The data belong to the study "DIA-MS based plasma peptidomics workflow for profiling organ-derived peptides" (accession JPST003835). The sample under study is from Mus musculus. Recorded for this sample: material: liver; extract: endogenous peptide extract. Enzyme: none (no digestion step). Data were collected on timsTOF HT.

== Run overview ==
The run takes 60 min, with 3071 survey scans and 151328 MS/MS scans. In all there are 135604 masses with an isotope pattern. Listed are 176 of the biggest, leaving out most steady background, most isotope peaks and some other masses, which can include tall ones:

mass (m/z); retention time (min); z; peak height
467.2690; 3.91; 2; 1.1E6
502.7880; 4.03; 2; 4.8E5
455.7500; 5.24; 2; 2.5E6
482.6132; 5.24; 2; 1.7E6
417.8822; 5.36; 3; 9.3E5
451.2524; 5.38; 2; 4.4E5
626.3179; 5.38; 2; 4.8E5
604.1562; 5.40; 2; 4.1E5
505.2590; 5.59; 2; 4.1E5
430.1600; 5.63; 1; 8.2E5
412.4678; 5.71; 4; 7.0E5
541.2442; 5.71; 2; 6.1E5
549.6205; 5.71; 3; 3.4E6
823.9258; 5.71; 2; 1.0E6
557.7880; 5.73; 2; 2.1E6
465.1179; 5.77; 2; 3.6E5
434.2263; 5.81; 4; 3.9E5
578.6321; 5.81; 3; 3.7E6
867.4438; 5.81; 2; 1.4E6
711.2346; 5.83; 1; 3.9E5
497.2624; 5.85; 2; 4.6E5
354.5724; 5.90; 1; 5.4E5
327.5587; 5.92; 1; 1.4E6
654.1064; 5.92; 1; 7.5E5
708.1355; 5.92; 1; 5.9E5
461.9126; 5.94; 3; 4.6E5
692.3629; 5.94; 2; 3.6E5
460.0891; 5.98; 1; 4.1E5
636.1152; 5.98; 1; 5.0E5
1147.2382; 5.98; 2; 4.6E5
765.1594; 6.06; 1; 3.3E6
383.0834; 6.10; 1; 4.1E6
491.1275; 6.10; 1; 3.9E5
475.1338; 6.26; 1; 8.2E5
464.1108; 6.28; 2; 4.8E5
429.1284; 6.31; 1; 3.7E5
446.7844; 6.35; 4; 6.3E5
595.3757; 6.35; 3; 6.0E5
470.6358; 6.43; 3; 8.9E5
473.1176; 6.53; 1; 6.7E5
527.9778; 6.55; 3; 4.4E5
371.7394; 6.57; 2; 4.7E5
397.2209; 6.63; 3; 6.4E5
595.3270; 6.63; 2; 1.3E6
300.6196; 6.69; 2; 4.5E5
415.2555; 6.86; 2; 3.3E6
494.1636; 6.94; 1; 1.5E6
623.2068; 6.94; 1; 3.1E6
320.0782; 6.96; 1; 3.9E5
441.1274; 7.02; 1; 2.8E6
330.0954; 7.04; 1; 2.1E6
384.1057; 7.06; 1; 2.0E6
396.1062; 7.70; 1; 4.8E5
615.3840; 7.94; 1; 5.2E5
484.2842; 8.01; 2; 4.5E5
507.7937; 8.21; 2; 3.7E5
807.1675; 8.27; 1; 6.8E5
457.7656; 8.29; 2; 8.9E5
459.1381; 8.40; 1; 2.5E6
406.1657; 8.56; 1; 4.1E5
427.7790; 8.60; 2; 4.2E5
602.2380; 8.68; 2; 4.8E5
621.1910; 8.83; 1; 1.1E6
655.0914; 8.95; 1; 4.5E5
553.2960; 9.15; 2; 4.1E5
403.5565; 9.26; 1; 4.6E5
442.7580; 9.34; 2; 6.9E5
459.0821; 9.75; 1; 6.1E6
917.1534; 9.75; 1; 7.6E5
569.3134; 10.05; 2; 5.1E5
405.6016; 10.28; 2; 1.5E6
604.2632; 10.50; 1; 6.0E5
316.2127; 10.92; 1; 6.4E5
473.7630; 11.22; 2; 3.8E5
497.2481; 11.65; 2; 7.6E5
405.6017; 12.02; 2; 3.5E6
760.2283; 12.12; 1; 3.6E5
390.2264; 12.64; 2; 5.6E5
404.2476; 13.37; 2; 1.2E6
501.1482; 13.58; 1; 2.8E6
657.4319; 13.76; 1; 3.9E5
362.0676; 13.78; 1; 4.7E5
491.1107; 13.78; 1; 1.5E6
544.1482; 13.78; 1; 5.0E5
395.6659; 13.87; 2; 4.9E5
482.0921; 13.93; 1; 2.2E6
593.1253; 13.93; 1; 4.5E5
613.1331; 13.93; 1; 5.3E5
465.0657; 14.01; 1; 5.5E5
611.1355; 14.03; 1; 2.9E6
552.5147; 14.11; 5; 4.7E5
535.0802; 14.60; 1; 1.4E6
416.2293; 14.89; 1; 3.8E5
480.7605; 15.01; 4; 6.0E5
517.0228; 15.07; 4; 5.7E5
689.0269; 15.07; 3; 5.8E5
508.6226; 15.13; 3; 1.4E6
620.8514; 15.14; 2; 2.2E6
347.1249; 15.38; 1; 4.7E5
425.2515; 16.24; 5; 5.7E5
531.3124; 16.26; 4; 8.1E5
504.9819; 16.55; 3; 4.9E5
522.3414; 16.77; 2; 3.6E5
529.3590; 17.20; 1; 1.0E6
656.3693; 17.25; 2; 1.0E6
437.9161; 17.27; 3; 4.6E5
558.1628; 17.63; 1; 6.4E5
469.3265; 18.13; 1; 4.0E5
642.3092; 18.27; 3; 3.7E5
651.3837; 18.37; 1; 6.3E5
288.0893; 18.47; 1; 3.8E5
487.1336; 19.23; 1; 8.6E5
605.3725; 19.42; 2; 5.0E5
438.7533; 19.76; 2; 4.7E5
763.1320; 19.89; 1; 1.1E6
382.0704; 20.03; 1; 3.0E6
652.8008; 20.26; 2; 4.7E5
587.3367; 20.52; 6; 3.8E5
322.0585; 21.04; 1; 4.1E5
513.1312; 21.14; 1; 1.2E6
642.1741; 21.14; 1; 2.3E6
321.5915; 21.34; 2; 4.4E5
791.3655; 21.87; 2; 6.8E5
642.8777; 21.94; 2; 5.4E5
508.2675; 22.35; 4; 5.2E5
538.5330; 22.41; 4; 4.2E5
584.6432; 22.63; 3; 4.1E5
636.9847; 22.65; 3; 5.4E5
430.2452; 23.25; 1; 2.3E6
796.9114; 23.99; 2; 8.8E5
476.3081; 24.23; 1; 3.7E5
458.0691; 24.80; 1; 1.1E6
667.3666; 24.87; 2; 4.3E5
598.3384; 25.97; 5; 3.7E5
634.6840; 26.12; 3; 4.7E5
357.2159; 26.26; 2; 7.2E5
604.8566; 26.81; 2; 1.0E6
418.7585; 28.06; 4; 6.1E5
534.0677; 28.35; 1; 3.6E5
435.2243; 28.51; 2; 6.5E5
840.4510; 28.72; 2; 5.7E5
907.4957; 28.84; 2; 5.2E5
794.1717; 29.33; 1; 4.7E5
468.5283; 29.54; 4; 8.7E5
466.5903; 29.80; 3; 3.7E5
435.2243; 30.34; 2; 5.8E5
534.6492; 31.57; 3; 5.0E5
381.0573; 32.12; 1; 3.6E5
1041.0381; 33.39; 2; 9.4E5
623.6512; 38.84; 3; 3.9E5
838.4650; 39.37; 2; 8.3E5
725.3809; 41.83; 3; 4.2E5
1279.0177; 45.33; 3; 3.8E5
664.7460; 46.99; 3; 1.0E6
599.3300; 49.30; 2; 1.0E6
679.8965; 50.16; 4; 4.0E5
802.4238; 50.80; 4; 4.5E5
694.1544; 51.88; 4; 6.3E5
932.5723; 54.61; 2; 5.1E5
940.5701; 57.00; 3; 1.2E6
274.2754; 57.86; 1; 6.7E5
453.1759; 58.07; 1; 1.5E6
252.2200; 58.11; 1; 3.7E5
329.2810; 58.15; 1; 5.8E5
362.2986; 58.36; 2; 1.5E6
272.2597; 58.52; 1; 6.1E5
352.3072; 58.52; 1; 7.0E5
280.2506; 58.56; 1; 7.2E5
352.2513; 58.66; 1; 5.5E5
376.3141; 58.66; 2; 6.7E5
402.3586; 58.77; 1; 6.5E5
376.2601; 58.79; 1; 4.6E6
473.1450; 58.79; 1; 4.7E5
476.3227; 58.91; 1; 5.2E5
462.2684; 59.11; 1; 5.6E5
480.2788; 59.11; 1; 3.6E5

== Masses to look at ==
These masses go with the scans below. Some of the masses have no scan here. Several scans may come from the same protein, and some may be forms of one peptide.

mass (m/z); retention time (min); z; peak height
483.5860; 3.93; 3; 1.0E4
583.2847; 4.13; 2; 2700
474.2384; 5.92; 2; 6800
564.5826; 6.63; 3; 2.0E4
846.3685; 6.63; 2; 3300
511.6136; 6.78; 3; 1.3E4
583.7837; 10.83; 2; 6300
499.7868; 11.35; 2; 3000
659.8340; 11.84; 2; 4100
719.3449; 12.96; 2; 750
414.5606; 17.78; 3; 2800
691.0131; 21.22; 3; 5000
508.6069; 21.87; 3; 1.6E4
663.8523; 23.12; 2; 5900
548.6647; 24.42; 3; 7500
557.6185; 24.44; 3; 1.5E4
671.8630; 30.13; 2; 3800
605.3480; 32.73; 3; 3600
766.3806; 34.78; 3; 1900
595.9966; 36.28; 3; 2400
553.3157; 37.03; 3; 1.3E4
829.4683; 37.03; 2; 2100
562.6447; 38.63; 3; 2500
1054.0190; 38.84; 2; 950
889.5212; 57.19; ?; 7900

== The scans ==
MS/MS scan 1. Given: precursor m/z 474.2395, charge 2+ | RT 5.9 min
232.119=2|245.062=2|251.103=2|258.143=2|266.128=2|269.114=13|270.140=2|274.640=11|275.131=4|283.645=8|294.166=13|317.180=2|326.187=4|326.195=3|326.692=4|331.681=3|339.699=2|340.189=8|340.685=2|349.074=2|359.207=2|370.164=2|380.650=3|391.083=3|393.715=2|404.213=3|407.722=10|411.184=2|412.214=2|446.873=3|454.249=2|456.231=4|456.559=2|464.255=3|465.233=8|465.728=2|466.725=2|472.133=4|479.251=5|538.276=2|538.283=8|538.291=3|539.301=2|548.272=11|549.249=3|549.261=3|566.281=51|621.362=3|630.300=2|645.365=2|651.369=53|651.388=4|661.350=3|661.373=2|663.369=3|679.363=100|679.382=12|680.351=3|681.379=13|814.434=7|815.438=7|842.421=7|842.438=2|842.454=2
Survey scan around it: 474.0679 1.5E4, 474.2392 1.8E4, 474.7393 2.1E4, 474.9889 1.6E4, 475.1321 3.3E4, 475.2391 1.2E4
Proposed peptides: {"RHQGSLYS": "95%"}
From: Regucalcin (Rgn, Q64374)
Fragment annotation: 269.114 [y2 +YS], 294.166 [b2 +RH], 479.251 [b4 +QG], 566.281 [b5 +S], 283.645 [b5++], 679.363 [b6 +L], 340.189 [b6++], 842.421 [b7 +Y], 251.103 [y2-H2O], 404.213 [b3-H2O], 548.272 [b5-H2O], 549.249 [b5-NH3], 274.640 [b5-H2O++], 275.131 [b5-NH3++], 661.350 [b6-H2O], 538.283 [a5], 651.369 [a6], 814.434 [a7], 465.233 [precursor-H2O++], 465.728 [precursor-NH3++]

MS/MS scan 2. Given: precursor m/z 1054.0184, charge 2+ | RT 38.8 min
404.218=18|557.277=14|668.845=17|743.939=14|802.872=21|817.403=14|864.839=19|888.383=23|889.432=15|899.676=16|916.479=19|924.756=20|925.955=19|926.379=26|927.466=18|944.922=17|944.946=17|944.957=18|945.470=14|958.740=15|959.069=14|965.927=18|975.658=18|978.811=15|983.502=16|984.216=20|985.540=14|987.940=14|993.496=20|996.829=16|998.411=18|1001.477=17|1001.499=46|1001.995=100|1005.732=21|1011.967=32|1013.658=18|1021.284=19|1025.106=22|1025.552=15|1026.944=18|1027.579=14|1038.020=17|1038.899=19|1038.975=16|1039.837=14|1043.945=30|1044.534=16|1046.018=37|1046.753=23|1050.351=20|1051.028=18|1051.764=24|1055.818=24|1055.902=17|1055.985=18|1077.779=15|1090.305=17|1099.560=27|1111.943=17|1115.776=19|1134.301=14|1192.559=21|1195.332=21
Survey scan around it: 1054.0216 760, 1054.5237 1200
Proposed peptides: {"GLSPLDNHELDGLDQVGQIS": "90%"}
From: Liprin-beta-2 (Ppfibp2, O35711)
Fragment annotation: 404.218 [y4], 916.479 [y9], 802.872 [b15++], 944.957 [b18++ +VGQ], 1001.499 [b19++ +I], 1001.995 [b19++ iso1]

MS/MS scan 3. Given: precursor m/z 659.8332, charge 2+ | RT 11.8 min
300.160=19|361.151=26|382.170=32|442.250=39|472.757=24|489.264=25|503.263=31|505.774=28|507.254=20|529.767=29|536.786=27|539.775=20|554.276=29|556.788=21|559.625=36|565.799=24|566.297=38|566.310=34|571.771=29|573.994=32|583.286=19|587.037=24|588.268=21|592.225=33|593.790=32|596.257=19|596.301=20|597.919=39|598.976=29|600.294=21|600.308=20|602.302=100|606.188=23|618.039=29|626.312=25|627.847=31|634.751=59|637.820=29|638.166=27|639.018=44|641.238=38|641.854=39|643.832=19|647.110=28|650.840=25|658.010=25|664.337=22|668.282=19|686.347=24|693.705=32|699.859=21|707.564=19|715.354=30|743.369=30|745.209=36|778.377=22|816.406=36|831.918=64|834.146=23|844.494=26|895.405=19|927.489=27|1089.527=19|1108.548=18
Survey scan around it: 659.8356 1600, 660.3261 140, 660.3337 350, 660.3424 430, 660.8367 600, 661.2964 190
Proposed peptides: {"TSWKTMRQSPP": "98%"}
From: Ferroptosis suppressor protein 1 (Aifm2, Q8BUE4)
Fragment annotation: 300.160 [y3 +SPP], 715.354 [y6 +MRQ], 816.406 [y7 +T], 472.757 [y8++ +K], 565.799 [y9++ +W], 503.263 [b4], 602.302 [b10++], 566.310 [y5-H2O], 927.489 [y8-NH3], 556.788 [y9-H2O++], 600.308 [y10-H2O++], 1089.527 [b9-NH3], 593.790 [b10-NH3++], 650.840 [precursor-H2O++]

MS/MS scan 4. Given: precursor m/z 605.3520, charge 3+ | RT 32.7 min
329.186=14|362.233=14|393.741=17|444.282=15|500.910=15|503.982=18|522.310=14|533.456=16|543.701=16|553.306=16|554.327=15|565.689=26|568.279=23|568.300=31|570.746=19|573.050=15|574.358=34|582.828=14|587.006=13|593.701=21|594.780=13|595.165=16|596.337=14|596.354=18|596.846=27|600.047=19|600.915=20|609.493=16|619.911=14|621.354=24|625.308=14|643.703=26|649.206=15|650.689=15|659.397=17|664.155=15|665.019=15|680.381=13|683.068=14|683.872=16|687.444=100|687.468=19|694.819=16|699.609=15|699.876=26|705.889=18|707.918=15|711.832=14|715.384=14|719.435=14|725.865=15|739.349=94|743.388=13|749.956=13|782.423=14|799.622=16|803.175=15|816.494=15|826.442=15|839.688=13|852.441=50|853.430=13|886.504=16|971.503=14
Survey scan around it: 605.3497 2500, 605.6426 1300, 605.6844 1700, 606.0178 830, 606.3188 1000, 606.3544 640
Proposed peptides: {"RQPDAGNIFKITGLGVK": "99%"}
From: Regucalcin (Rgn, Q64374)
Fragment annotation: 574.358 [y6], 687.444 [y7 +I], 659.397 [y13++], 568.279 [b5], 625.308 [b6 +G], 739.349 [b7 +N], 852.441 [b8 +I], 699.876 [b13++], 707.918 [y14-H2O++]

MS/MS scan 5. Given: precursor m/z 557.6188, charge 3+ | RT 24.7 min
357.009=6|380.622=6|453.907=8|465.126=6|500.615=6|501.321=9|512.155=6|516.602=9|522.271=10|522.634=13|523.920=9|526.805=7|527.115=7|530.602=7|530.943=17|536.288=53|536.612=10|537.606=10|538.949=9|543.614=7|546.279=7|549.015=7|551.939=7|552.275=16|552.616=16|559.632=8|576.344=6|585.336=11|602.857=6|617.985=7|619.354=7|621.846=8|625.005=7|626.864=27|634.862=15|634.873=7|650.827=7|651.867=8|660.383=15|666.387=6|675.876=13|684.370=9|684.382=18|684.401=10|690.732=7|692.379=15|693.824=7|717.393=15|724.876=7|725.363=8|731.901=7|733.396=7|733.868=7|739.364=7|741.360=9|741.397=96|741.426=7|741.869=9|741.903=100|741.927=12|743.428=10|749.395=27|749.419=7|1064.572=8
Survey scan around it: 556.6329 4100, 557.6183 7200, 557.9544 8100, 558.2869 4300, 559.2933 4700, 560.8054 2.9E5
Proposed peptides: {"[+42.0106]-M[+15.9949]NDTVTIRTRKFM": "45%", "[+42.0106]-M[+15.9949]NDTVTLRTRKFM": "45%"}
The I/L forms fit the peaks equally well.
From: Small ribosomal subunit protein eS24 (Rps24, P62849)
Fragment annotation under the best match: 526.805 [y8++], 576.344 [y9++ +V], 626.864 [y10++ +T], 684.382 [y11++ +D], 741.397 [y12++ +N], 536.288 [precursor-CH4SO+++], 551.939 [precursor-NH3+++], 741.903 [y12++ iso1]

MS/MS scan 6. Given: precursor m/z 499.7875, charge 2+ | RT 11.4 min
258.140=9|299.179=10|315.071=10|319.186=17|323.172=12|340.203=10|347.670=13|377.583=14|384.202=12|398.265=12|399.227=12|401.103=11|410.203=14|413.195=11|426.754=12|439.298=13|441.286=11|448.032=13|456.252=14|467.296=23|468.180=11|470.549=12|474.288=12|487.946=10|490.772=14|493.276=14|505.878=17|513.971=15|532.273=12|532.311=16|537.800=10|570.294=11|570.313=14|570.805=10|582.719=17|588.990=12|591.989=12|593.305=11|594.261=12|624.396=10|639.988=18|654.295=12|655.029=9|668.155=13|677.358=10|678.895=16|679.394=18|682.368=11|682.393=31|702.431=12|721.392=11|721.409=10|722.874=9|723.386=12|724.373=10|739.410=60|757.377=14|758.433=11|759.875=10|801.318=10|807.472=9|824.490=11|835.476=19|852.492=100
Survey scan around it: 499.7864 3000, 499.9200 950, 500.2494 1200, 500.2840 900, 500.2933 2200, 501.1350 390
Proposed peptides: {"KIGPASQGLQ": "80%", "another sequence or form": "20%"}
From: Carbonic anhydrase 2 (Ca2, P00920), if the peptide is right
Fragment annotation: 532.273 [y5], 757.377 [y8 +GPA], 467.296 [b5], 682.393 [b7 +SQ], 739.410 [b8 +G], 852.492 [b9 +L], 426.754 [b9++], 721.392 [b8-H2O], 835.476 [b9-NH3], 490.772 [precursor-H2O++]

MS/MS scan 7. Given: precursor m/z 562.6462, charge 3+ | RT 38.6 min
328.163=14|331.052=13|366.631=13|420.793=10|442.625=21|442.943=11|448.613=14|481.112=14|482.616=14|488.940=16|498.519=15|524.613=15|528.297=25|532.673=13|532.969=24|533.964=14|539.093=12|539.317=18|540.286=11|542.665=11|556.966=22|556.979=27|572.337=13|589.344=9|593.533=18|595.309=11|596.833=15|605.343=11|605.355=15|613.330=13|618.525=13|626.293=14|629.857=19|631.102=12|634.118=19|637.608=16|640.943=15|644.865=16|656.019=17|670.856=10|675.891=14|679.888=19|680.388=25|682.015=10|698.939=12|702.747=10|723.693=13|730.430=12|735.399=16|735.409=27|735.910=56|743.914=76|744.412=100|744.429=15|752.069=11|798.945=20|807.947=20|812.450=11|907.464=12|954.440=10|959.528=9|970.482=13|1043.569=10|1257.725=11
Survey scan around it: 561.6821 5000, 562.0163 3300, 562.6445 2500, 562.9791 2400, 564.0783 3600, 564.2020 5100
Proposed peptides: {"AQQTFVDRLVHLMK": "90%"}
From: Phosphatidylinositol 3-kinase catalytic subunit type 3 (Pik3c3, Q6PF93)
Fragment annotation: 528.297 [y4], 1257.725 [y10], 679.888 [y11++ +T], 743.914 [y12++ +Q], 807.947 [y13++ +Q], 328.163 [b3 +AQQ], 735.399 [y12-NH3++], 798.945 [y13-H2O++], 556.966 [precursor-NH3+++], 680.388 [y11++ iso1], 744.412 [y12++ iso1]

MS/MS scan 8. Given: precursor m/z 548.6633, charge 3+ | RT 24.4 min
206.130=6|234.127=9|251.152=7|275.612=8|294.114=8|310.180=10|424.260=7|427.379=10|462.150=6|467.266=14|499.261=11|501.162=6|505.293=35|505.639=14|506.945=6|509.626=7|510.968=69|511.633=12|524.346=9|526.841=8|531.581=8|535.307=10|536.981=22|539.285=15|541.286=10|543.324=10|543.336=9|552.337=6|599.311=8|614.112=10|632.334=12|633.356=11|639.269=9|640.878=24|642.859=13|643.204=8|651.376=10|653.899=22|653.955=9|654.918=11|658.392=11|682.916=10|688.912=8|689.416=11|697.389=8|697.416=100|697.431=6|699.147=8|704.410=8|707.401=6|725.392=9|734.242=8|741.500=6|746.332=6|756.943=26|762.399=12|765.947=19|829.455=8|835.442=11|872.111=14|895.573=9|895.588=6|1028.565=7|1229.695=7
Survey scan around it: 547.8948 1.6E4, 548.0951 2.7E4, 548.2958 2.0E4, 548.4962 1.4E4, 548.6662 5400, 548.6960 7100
Proposed peptides: {"LHSSAPRPGARVALVL": "99%"}
From: Glutamine amidotransferase-like class 1 domain-containing protein 3, mitochondrial (Gatd3, Q9D172)
Fragment annotation: 741.500 [y7], 895.573 [y9 +PG], 653.899 [y13++], 697.416 [y14++ +S], 765.947 [y15++ +H], 510.968 [y15+++], 251.152 [b2 +LH], 1229.695 [b12], 707.401 [b14++ +AL], 756.943 [b15++ +V], 688.912 [y14-NH3++], 689.416 [y14-NH3++ iso1]

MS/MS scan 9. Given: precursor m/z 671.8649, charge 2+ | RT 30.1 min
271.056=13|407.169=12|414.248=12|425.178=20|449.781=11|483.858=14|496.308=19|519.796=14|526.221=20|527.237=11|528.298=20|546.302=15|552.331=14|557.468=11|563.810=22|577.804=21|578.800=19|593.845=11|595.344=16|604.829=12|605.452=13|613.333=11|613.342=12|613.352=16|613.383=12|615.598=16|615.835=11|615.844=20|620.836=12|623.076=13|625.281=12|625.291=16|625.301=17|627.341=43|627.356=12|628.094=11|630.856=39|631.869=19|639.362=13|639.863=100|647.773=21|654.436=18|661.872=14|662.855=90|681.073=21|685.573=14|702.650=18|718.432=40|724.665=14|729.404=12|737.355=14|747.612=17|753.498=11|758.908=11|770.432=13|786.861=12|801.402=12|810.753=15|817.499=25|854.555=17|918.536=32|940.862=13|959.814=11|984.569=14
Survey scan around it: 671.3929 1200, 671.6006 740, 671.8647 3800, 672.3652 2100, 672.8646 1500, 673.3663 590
Proposed peptides: {"[+42.0106]-ASSHTVLM[+15.9949]RLVA": "99%"}
From: 3'(2'),5'-bisphosphate nucleotidase 1 (Bpnt1, Q9Z0S1)
Fragment annotation: 718.432 [y6], 817.499 [y7 +V], 918.536 [y8 +T], 528.298 [y9++ +H], 425.178 [b4], 526.221 [b5 +T], 625.291 [b6 +V], 577.804 [b10++], 627.341 [b11++ +V], 753.498 [y7-CH4SO], 496.308 [y9-CH4SO++], 519.796 [y9-NH3++], 407.169 [b4-H2O], 639.863 [precursor-CH4SO++], 662.855 [precursor-H2O++]

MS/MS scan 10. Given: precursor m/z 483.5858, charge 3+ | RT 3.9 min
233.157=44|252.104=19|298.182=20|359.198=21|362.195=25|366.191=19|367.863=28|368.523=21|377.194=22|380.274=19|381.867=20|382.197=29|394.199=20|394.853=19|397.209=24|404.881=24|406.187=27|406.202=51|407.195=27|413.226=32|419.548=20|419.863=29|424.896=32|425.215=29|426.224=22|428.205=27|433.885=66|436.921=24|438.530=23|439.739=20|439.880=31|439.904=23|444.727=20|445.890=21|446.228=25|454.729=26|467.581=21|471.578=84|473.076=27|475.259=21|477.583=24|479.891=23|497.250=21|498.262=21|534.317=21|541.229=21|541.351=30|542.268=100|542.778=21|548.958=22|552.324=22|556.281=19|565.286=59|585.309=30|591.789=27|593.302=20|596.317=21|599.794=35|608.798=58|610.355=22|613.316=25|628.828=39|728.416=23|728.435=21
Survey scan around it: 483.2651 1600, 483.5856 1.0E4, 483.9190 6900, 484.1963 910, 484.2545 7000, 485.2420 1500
Proposed peptides: {"RNAAEAKHNHSTL": "95%"}
From: Nicotinamide/nicotinic acid mononucleotide adenylyltransferase 1 (Nmnat1, Q9EPA7)
Fragment annotation: 413.226 [b4], 542.268 [b5 +E], 613.316 [b6 +A], 439.739 [b8++ +KH], 565.286 [b10++ +NH], 608.798 [b11++ +S], 362.195 [b7-H2O++], 556.281 [b10-H2O++], 599.794 [b11-H2O++], 585.309 [a6], 477.583 [precursor-H2O+++]

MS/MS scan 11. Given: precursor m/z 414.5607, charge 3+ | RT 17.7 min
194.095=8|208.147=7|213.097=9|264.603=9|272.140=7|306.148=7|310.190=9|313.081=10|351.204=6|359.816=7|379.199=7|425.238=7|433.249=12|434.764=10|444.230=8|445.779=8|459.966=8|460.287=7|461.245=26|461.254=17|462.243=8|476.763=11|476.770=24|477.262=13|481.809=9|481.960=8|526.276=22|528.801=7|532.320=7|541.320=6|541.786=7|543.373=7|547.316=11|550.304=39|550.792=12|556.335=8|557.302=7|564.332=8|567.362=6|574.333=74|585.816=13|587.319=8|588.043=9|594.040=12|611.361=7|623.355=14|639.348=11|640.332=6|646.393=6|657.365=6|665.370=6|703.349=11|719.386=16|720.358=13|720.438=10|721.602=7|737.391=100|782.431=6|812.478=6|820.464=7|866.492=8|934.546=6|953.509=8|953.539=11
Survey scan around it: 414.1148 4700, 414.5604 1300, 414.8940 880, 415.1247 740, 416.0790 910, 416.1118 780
Proposed peptides: no peptide assigned

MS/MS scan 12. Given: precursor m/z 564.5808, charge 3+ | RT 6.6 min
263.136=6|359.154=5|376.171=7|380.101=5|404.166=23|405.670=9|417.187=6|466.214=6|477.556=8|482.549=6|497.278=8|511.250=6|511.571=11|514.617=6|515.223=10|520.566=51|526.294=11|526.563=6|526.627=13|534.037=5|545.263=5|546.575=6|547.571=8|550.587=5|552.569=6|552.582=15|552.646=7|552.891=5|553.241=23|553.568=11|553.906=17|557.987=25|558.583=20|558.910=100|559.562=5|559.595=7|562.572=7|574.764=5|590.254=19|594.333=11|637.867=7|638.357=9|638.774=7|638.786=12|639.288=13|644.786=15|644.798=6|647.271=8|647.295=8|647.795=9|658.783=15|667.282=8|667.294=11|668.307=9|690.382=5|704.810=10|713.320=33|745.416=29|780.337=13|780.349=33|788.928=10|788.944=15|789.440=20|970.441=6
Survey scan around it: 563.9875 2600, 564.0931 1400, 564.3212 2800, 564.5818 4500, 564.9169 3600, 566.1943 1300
Proposed peptides: {"[+42.0106]-SHHWGYSKHNGPEN": "99%"}
From: Carbonic anhydrase 2 (Ca2, P00920)
Fragment annotation: 359.154 [y3 +PEN], 667.282 [y6 +HNG], 644.786 [y11++], 713.320 [y12++ +H], 404.166 [b3 +[+42.0106]-SHH], 590.254 [b4 +W], 647.271 [b5 +G], 405.670 [b6++ +Y], 638.786 [b10++], 667.294 [b11++ +G], 780.337 [b13++ +PE], 704.810 [y12-NH3++], 658.783 [b11-NH3++], 376.171 [a3], 558.583 [precursor-H2O+++], 558.910 [precursor-NH3+++], 639.288 [b10++ iso1]

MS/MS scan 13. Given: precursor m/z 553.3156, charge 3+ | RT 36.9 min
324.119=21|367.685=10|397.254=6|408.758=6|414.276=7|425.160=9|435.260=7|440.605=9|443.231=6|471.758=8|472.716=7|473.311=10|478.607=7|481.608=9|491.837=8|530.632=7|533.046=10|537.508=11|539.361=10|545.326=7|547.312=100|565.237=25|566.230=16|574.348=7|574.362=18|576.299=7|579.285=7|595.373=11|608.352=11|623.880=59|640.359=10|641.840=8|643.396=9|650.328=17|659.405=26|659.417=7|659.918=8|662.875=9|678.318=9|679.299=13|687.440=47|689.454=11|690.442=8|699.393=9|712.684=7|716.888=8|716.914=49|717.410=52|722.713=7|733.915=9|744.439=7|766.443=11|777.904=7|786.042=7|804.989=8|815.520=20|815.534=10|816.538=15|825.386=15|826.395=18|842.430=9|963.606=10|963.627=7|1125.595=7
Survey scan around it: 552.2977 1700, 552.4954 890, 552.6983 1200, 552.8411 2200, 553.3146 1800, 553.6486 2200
Relative to scan 4, this peptide measures about 156.11 Da lighter. Shared peaks include scan 4's y6, y7 and y13++.
Proposed peptides: {"QPDAGNIFKITGLGVK": "99%"}
From: Regucalcin (Rgn, Q64374)
Fragment annotation: 473.311 [y5], 574.362 [y6 +T], 687.440 [y7 +I], 815.534 [y8 +K], 595.373 [y11++ +NIF], 623.880 [y12++ +G], 659.405 [y13++ +A], 716.914 [y14++ +D], 324.119 [b3-NH3], 565.237 [b6-H2O], 566.230 [b6-NH3], 678.318 [b7-H2O], 679.299 [b7-NH3], 825.386 [b8-H2O], 547.312 [precursor-H2O+++], 717.410 [y14++ iso1]

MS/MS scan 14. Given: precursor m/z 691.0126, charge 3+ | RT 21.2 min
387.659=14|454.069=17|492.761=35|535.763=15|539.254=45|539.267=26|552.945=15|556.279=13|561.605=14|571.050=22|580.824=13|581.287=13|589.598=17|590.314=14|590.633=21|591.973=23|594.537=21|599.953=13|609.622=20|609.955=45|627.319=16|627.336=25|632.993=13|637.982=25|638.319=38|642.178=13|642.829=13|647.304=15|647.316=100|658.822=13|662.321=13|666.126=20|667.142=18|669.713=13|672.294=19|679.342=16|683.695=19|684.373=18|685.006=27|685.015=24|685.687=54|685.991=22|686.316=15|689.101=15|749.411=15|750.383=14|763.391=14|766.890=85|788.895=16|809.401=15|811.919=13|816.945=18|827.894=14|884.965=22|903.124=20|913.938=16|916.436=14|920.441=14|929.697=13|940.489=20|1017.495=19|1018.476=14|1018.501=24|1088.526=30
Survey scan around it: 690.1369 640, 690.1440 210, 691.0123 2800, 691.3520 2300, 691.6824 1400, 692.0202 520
Proposed peptides: {"SSQHVPIPHATESSSHSGLL": "90%"}
From: tRNA N(3)-cytidine methyltransferase METTL2 (Mettl2, Q8BMK1)
Fragment annotation: 916.436 [y9], 1017.495 [y10 +T], 1088.526 [y11 +A], 766.890 [y15++], 884.965 [y17++ +HV], 632.993 [y18+++ +Q], 539.254 [b5], 749.411 [b7 +PI], 642.829 [b12++], 913.938 [b18++], 535.763 [y11-H2O++], 940.489 [y18-NH3++], 685.006 [precursor-H2O+++], 1018.501 [y10 iso1]

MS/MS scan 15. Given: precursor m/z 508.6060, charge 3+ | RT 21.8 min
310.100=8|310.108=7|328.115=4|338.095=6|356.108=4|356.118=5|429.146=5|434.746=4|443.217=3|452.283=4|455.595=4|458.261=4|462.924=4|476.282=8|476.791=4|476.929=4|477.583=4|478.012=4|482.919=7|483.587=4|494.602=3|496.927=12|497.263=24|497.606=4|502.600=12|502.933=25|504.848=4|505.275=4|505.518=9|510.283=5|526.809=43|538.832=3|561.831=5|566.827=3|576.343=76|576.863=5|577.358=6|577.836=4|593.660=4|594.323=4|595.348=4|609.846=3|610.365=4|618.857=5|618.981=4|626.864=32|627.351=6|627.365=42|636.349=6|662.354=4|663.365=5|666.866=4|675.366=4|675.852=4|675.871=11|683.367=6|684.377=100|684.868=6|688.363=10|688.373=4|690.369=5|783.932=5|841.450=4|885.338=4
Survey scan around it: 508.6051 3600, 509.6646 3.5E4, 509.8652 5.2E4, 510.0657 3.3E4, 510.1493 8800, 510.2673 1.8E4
Proposed peptides: {"[+42.0106]-NDTVTIRTRKFM": "45%", "[+42.0106]-NDTVTLRTRKFM": "45%"}
The I/L forms fit the peaks equally well.
From: Small ribosomal subunit protein eS24 (Rps24, P62849)
Fragment annotation under the best match: 476.282 [y7++], 526.809 [y8++ +T], 576.343 [y9++ +V], 626.864 [y10++ +T], 684.377 [y11++ +D], 675.366 [y11-H2O++], 356.108 [b3-NH3], 502.600 [precursor-H2O+++], 502.933 [precursor-NH3+++], 627.365 [y10++ iso1]

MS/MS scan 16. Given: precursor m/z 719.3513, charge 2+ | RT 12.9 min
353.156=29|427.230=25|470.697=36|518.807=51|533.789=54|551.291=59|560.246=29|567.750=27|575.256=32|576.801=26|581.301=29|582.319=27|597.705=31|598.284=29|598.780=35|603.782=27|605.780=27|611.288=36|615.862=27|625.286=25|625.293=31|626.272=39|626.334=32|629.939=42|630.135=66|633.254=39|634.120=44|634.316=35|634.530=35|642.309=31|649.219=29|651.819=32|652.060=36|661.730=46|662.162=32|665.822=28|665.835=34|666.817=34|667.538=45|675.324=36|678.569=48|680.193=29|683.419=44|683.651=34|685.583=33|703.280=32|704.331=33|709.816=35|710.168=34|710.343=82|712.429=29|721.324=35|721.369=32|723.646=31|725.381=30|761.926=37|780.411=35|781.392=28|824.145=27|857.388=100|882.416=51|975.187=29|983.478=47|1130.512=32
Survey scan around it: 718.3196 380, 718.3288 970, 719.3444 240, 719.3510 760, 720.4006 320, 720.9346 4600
Proposed peptides: {"PEVETTAEPGHTVA": "98%"}
From: Pentatricopeptide repeat-containing protein 1, mitochondrial (Ptcd1, Q8C2E4)
Fragment annotation: 427.230 [y4], 581.301 [y6 +PG], 710.343 [y7 +E], 781.392 [y8 +A], 882.416 [y9 +T], 983.478 [y10 +T], 857.388 [b8], 625.286 [b12++], 1130.512 [b11-H2O], 665.822 [b13-H2O++]

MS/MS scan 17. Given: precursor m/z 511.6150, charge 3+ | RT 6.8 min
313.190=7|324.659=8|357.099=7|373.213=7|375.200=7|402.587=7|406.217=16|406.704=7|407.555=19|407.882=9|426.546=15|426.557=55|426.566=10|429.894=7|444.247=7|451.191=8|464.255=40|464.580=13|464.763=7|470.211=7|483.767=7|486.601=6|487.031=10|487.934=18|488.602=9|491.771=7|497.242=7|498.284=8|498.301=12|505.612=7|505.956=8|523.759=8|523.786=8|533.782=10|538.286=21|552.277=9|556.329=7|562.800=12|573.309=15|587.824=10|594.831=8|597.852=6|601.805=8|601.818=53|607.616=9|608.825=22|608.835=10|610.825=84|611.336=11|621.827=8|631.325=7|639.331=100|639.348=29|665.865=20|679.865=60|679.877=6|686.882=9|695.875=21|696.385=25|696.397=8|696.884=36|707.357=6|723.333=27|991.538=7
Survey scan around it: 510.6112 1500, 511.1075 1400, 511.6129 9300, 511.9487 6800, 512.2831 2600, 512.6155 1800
Proposed peptides: {"AALGPGSKKPEGAGHVG": "99%"}
From: RIKEN cDNA 2200002D01 gene (2200002D01Rik, Q9D809)
Fragment annotation: 497.242 [y6], 723.333 [y8 +PE], 533.782 [y11++ +SKK], 610.825 [y13++ +PG], 639.331 [y14++ +G], 426.557 [y14+++], 695.875 [y15++ +L], 464.255 [y15+++], 487.934 [y16+++ +A], 313.190 [b4], 611.336 [b14++], 679.865 [b15++ +H], 601.818 [y13-H2O++], 686.882 [y15-H2O++], 505.612 [precursor-H2O+++], 498.301 [internal PGSKK]

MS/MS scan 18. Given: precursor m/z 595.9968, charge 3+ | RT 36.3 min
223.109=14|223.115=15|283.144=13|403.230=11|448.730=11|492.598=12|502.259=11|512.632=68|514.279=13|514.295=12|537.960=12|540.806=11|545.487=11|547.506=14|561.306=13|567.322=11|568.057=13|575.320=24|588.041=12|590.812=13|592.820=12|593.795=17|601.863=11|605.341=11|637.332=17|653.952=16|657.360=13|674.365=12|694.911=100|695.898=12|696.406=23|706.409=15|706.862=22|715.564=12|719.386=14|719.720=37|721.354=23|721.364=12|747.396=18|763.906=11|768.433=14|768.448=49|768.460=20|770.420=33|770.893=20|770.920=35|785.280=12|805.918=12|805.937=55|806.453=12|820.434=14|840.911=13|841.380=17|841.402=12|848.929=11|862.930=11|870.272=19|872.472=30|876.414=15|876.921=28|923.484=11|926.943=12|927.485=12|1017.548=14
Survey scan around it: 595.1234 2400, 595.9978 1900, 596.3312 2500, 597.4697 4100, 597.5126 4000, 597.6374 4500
Proposed peptides: {"SYFPKKISELDAFLK": "90%"}
From: Proteasome activator complex subunit 1 (Psme1, P97371)
Fragment annotation: 706.409 [y6], 694.911 [y12++], 768.448 [y13++ +F], 512.632 [y13+++], 763.906 [b13++], 820.434 [b14++ +L], 575.320 [y5-H2O], 1017.548 [y9-H2O], 223.109 [a2]

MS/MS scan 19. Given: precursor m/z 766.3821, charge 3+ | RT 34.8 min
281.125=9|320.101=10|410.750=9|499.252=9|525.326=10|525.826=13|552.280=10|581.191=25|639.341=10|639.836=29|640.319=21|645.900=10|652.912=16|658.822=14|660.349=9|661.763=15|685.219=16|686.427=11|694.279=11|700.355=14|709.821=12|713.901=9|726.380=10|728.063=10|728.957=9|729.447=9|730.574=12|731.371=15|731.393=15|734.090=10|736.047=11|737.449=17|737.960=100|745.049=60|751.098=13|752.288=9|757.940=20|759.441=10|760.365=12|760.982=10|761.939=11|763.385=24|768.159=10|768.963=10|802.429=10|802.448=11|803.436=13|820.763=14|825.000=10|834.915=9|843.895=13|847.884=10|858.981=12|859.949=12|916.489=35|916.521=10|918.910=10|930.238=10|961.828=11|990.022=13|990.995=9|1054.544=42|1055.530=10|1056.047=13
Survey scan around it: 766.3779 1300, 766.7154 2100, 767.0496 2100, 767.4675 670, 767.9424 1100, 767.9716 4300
Proposed peptides: {"[+42.0106]-M[+15.9949]EFDLAAALGPGSKKPEGAGHVG": "90%"}
From: RIKEN cDNA 2200002D01 gene (2200002D01Rik, Q9D809)
Fragment annotation: 639.341 [y14++], 731.393 [y16++ +AL], 802.429 [y18++ +AA], 858.981 [y19++ +L], 916.489 [y20++ +D], 990.022 [y21++ +F], 660.349 [y21+++], 1054.544 [y22++ +E], 581.191 [b4], 694.279 [b5 +L], 745.049 [precursor-CH4SO+++], 760.365 [precursor-H2O+++]

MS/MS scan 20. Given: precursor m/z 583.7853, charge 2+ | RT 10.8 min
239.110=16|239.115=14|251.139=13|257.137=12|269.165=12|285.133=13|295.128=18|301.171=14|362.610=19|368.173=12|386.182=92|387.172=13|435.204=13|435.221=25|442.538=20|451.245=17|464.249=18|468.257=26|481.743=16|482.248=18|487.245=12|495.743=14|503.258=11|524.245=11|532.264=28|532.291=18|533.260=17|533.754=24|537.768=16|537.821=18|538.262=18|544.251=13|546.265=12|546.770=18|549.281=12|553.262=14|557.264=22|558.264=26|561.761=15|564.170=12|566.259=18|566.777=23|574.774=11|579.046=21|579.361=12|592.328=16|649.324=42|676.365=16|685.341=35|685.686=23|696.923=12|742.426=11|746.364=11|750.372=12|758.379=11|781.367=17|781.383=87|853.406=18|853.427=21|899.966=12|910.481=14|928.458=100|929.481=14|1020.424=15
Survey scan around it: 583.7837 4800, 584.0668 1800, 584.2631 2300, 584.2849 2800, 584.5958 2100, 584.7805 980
Proposed peptides: {"THFGGGKTTGFG": "90%"}
From: Small ribosomal subunit protein eS24 (Rps24, P62849)
Fragment annotation: 781.383 [y9], 928.458 [y10 +F], 533.260 [y11++ +H], 239.115 [b2 +TH], 386.182 [b3 +F], 685.341 [b7], 546.265 [b11++], 649.324 [y7-H2O], 524.245 [y11-H2O++], 368.173 [b3-H2O], 435.221 [b9-H2O++], 574.774 [precursor-H2O++]

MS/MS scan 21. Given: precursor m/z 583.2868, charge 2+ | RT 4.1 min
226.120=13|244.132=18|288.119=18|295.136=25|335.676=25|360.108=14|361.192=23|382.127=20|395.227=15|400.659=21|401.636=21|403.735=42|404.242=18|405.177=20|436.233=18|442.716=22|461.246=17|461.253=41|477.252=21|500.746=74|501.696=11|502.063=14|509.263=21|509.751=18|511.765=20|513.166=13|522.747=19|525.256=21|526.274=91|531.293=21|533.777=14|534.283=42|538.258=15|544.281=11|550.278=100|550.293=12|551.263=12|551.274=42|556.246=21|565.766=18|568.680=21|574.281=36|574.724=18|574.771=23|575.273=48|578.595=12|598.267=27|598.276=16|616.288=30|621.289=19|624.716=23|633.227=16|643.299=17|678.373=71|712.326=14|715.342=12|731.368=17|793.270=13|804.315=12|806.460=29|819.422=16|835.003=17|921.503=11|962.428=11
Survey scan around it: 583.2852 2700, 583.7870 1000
Proposed peptides: {"DEDKKNNRF": "99%"}
From: Regucalcin (Rgn, Q64374)
Fragment annotation: 436.233 [y3 +NRF], 550.278 [y4 +N], 678.373 [y5 +K], 806.460 [y6 +K], 403.735 [y6++], 921.503 [y7 +D], 461.246 [y7++], 360.108 [b3 +DED], 616.288 [b5 +KK], 500.746 [b8++ +NNR], 395.227 [y6-NH3++], 598.276 [b5-H2O], 712.326 [b6-H2O], 574.281 [precursor-H2O++], 574.771 [precursor-NH3++]

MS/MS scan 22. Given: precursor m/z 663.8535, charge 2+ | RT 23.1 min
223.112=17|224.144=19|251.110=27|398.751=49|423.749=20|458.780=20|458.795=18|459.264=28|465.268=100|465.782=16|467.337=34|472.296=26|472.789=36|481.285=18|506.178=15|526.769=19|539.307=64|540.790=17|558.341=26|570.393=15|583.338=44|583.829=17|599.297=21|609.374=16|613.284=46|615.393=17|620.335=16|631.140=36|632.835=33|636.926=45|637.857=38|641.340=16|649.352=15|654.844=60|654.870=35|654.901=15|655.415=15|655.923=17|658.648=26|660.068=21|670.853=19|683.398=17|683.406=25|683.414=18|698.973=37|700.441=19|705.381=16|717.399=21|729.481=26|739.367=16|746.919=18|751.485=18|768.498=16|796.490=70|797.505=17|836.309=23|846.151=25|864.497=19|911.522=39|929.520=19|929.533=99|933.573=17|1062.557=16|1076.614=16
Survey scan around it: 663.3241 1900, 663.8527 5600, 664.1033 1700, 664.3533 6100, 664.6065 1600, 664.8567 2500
Proposed peptides: {"SYFPKKISELD": "80%", "another sequence or form": "20%"}
From: Proteasome activator complex subunit 1 (Psme1, P97371), if the peptide is right
Fragment annotation: 929.533 [y8], 465.268 [y8++], 620.335 [y10++ +YF], 864.497 [b7], 540.790 [b9++ +SE], 911.522 [y8-H2O], 423.749 [b7-H2O++], 1062.557 [b9-H2O], 223.112 [a2], 654.844 [precursor-H2O++], 467.337 [internal PKKI], 683.406 [internal PKKISE]

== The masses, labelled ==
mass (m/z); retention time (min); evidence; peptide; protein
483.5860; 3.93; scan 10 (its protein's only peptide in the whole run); RNAAEAKHNHSTL; Nmnat1 (rests on one peptide)
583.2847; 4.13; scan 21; DEDKKNNRF; Rgn
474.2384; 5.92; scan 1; RHQGSLYS; Rgn
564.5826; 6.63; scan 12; [+42.0106]-SHHWGYSKHNGPEN; Ca2
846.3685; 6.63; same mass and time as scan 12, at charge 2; [+42.0106]-SHHWGYSKHNGPEN; Ca2
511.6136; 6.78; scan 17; AALGPGSKKPEGAGHVG; RIKEN cDNA 2200002D01 gene (Q9D809)
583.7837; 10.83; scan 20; THFGGGKTTGFG; Rps24
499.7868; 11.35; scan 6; KIGPASQGLQ (uncertain); Ca2, if the peptide is right
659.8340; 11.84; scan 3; TSWKTMRQSPP; Aifm2
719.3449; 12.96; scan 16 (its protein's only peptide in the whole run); PEVETTAEPGHTVA; Ptcd1 (rests on one peptide)
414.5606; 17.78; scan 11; unknown; -
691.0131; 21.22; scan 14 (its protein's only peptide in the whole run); SSQHVPIPHATESSSHSGLL; Mettl2 (rests on one peptide)
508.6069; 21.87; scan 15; [+42.0106]-NDTVTIRTRKFM (I or L uncertain); Rps24
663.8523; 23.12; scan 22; SYFPKKISELD (uncertain); Psme1, if the peptide is right
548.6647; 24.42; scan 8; LHSSAPRPGARVALVL; Gatd3
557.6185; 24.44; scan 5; [+42.0106]-M[+15.9949]NDTVTIRTRKFM (I or L uncertain); Rps24
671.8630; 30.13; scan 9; [+42.0106]-ASSHTVLM[+15.9949]RLVA; Bpnt1
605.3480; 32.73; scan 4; RQPDAGNIFKITGLGVK; Rgn
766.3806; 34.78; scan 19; [+42.0106]-M[+15.9949]EFDLAAALGPGSKKPEGAGHVG; RIKEN cDNA 2200002D01 gene (Q9D809)
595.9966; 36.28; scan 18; SYFPKKISELDAFLK; Psme1
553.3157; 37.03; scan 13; QPDAGNIFKITGLGVK; Rgn
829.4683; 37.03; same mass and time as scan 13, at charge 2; QPDAGNIFKITGLGVK; Rgn
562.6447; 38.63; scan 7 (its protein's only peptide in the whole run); AQQTFVDRLVHLMK; Pik3c3 (rests on one peptide)
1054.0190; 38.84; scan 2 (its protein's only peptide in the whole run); GLSPLDNHELDGLDQVGQIS; Ppfibp2 (rests on one peptide)
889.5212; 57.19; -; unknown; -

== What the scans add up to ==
- Scans 1, 4, 13 and 21: 4 peptides of Regucalcin (Rgn, Q64374). These scans cover residues 94-102, 129-136 and 274-290 of its 299 residues.
- Scans 5, 15 and 20: 3 peptides of Small ribosomal subunit protein eS24 (Rps24, P62849). These scans cover residues 1-13 and 62-73 of its 133 residues.
- Scans 17 and 19: 2 peptides of RIKEN cDNA 2200002D01 gene (2200002D01Rik, Q9D809). These scans cover residues 1-23 of its 114 residues.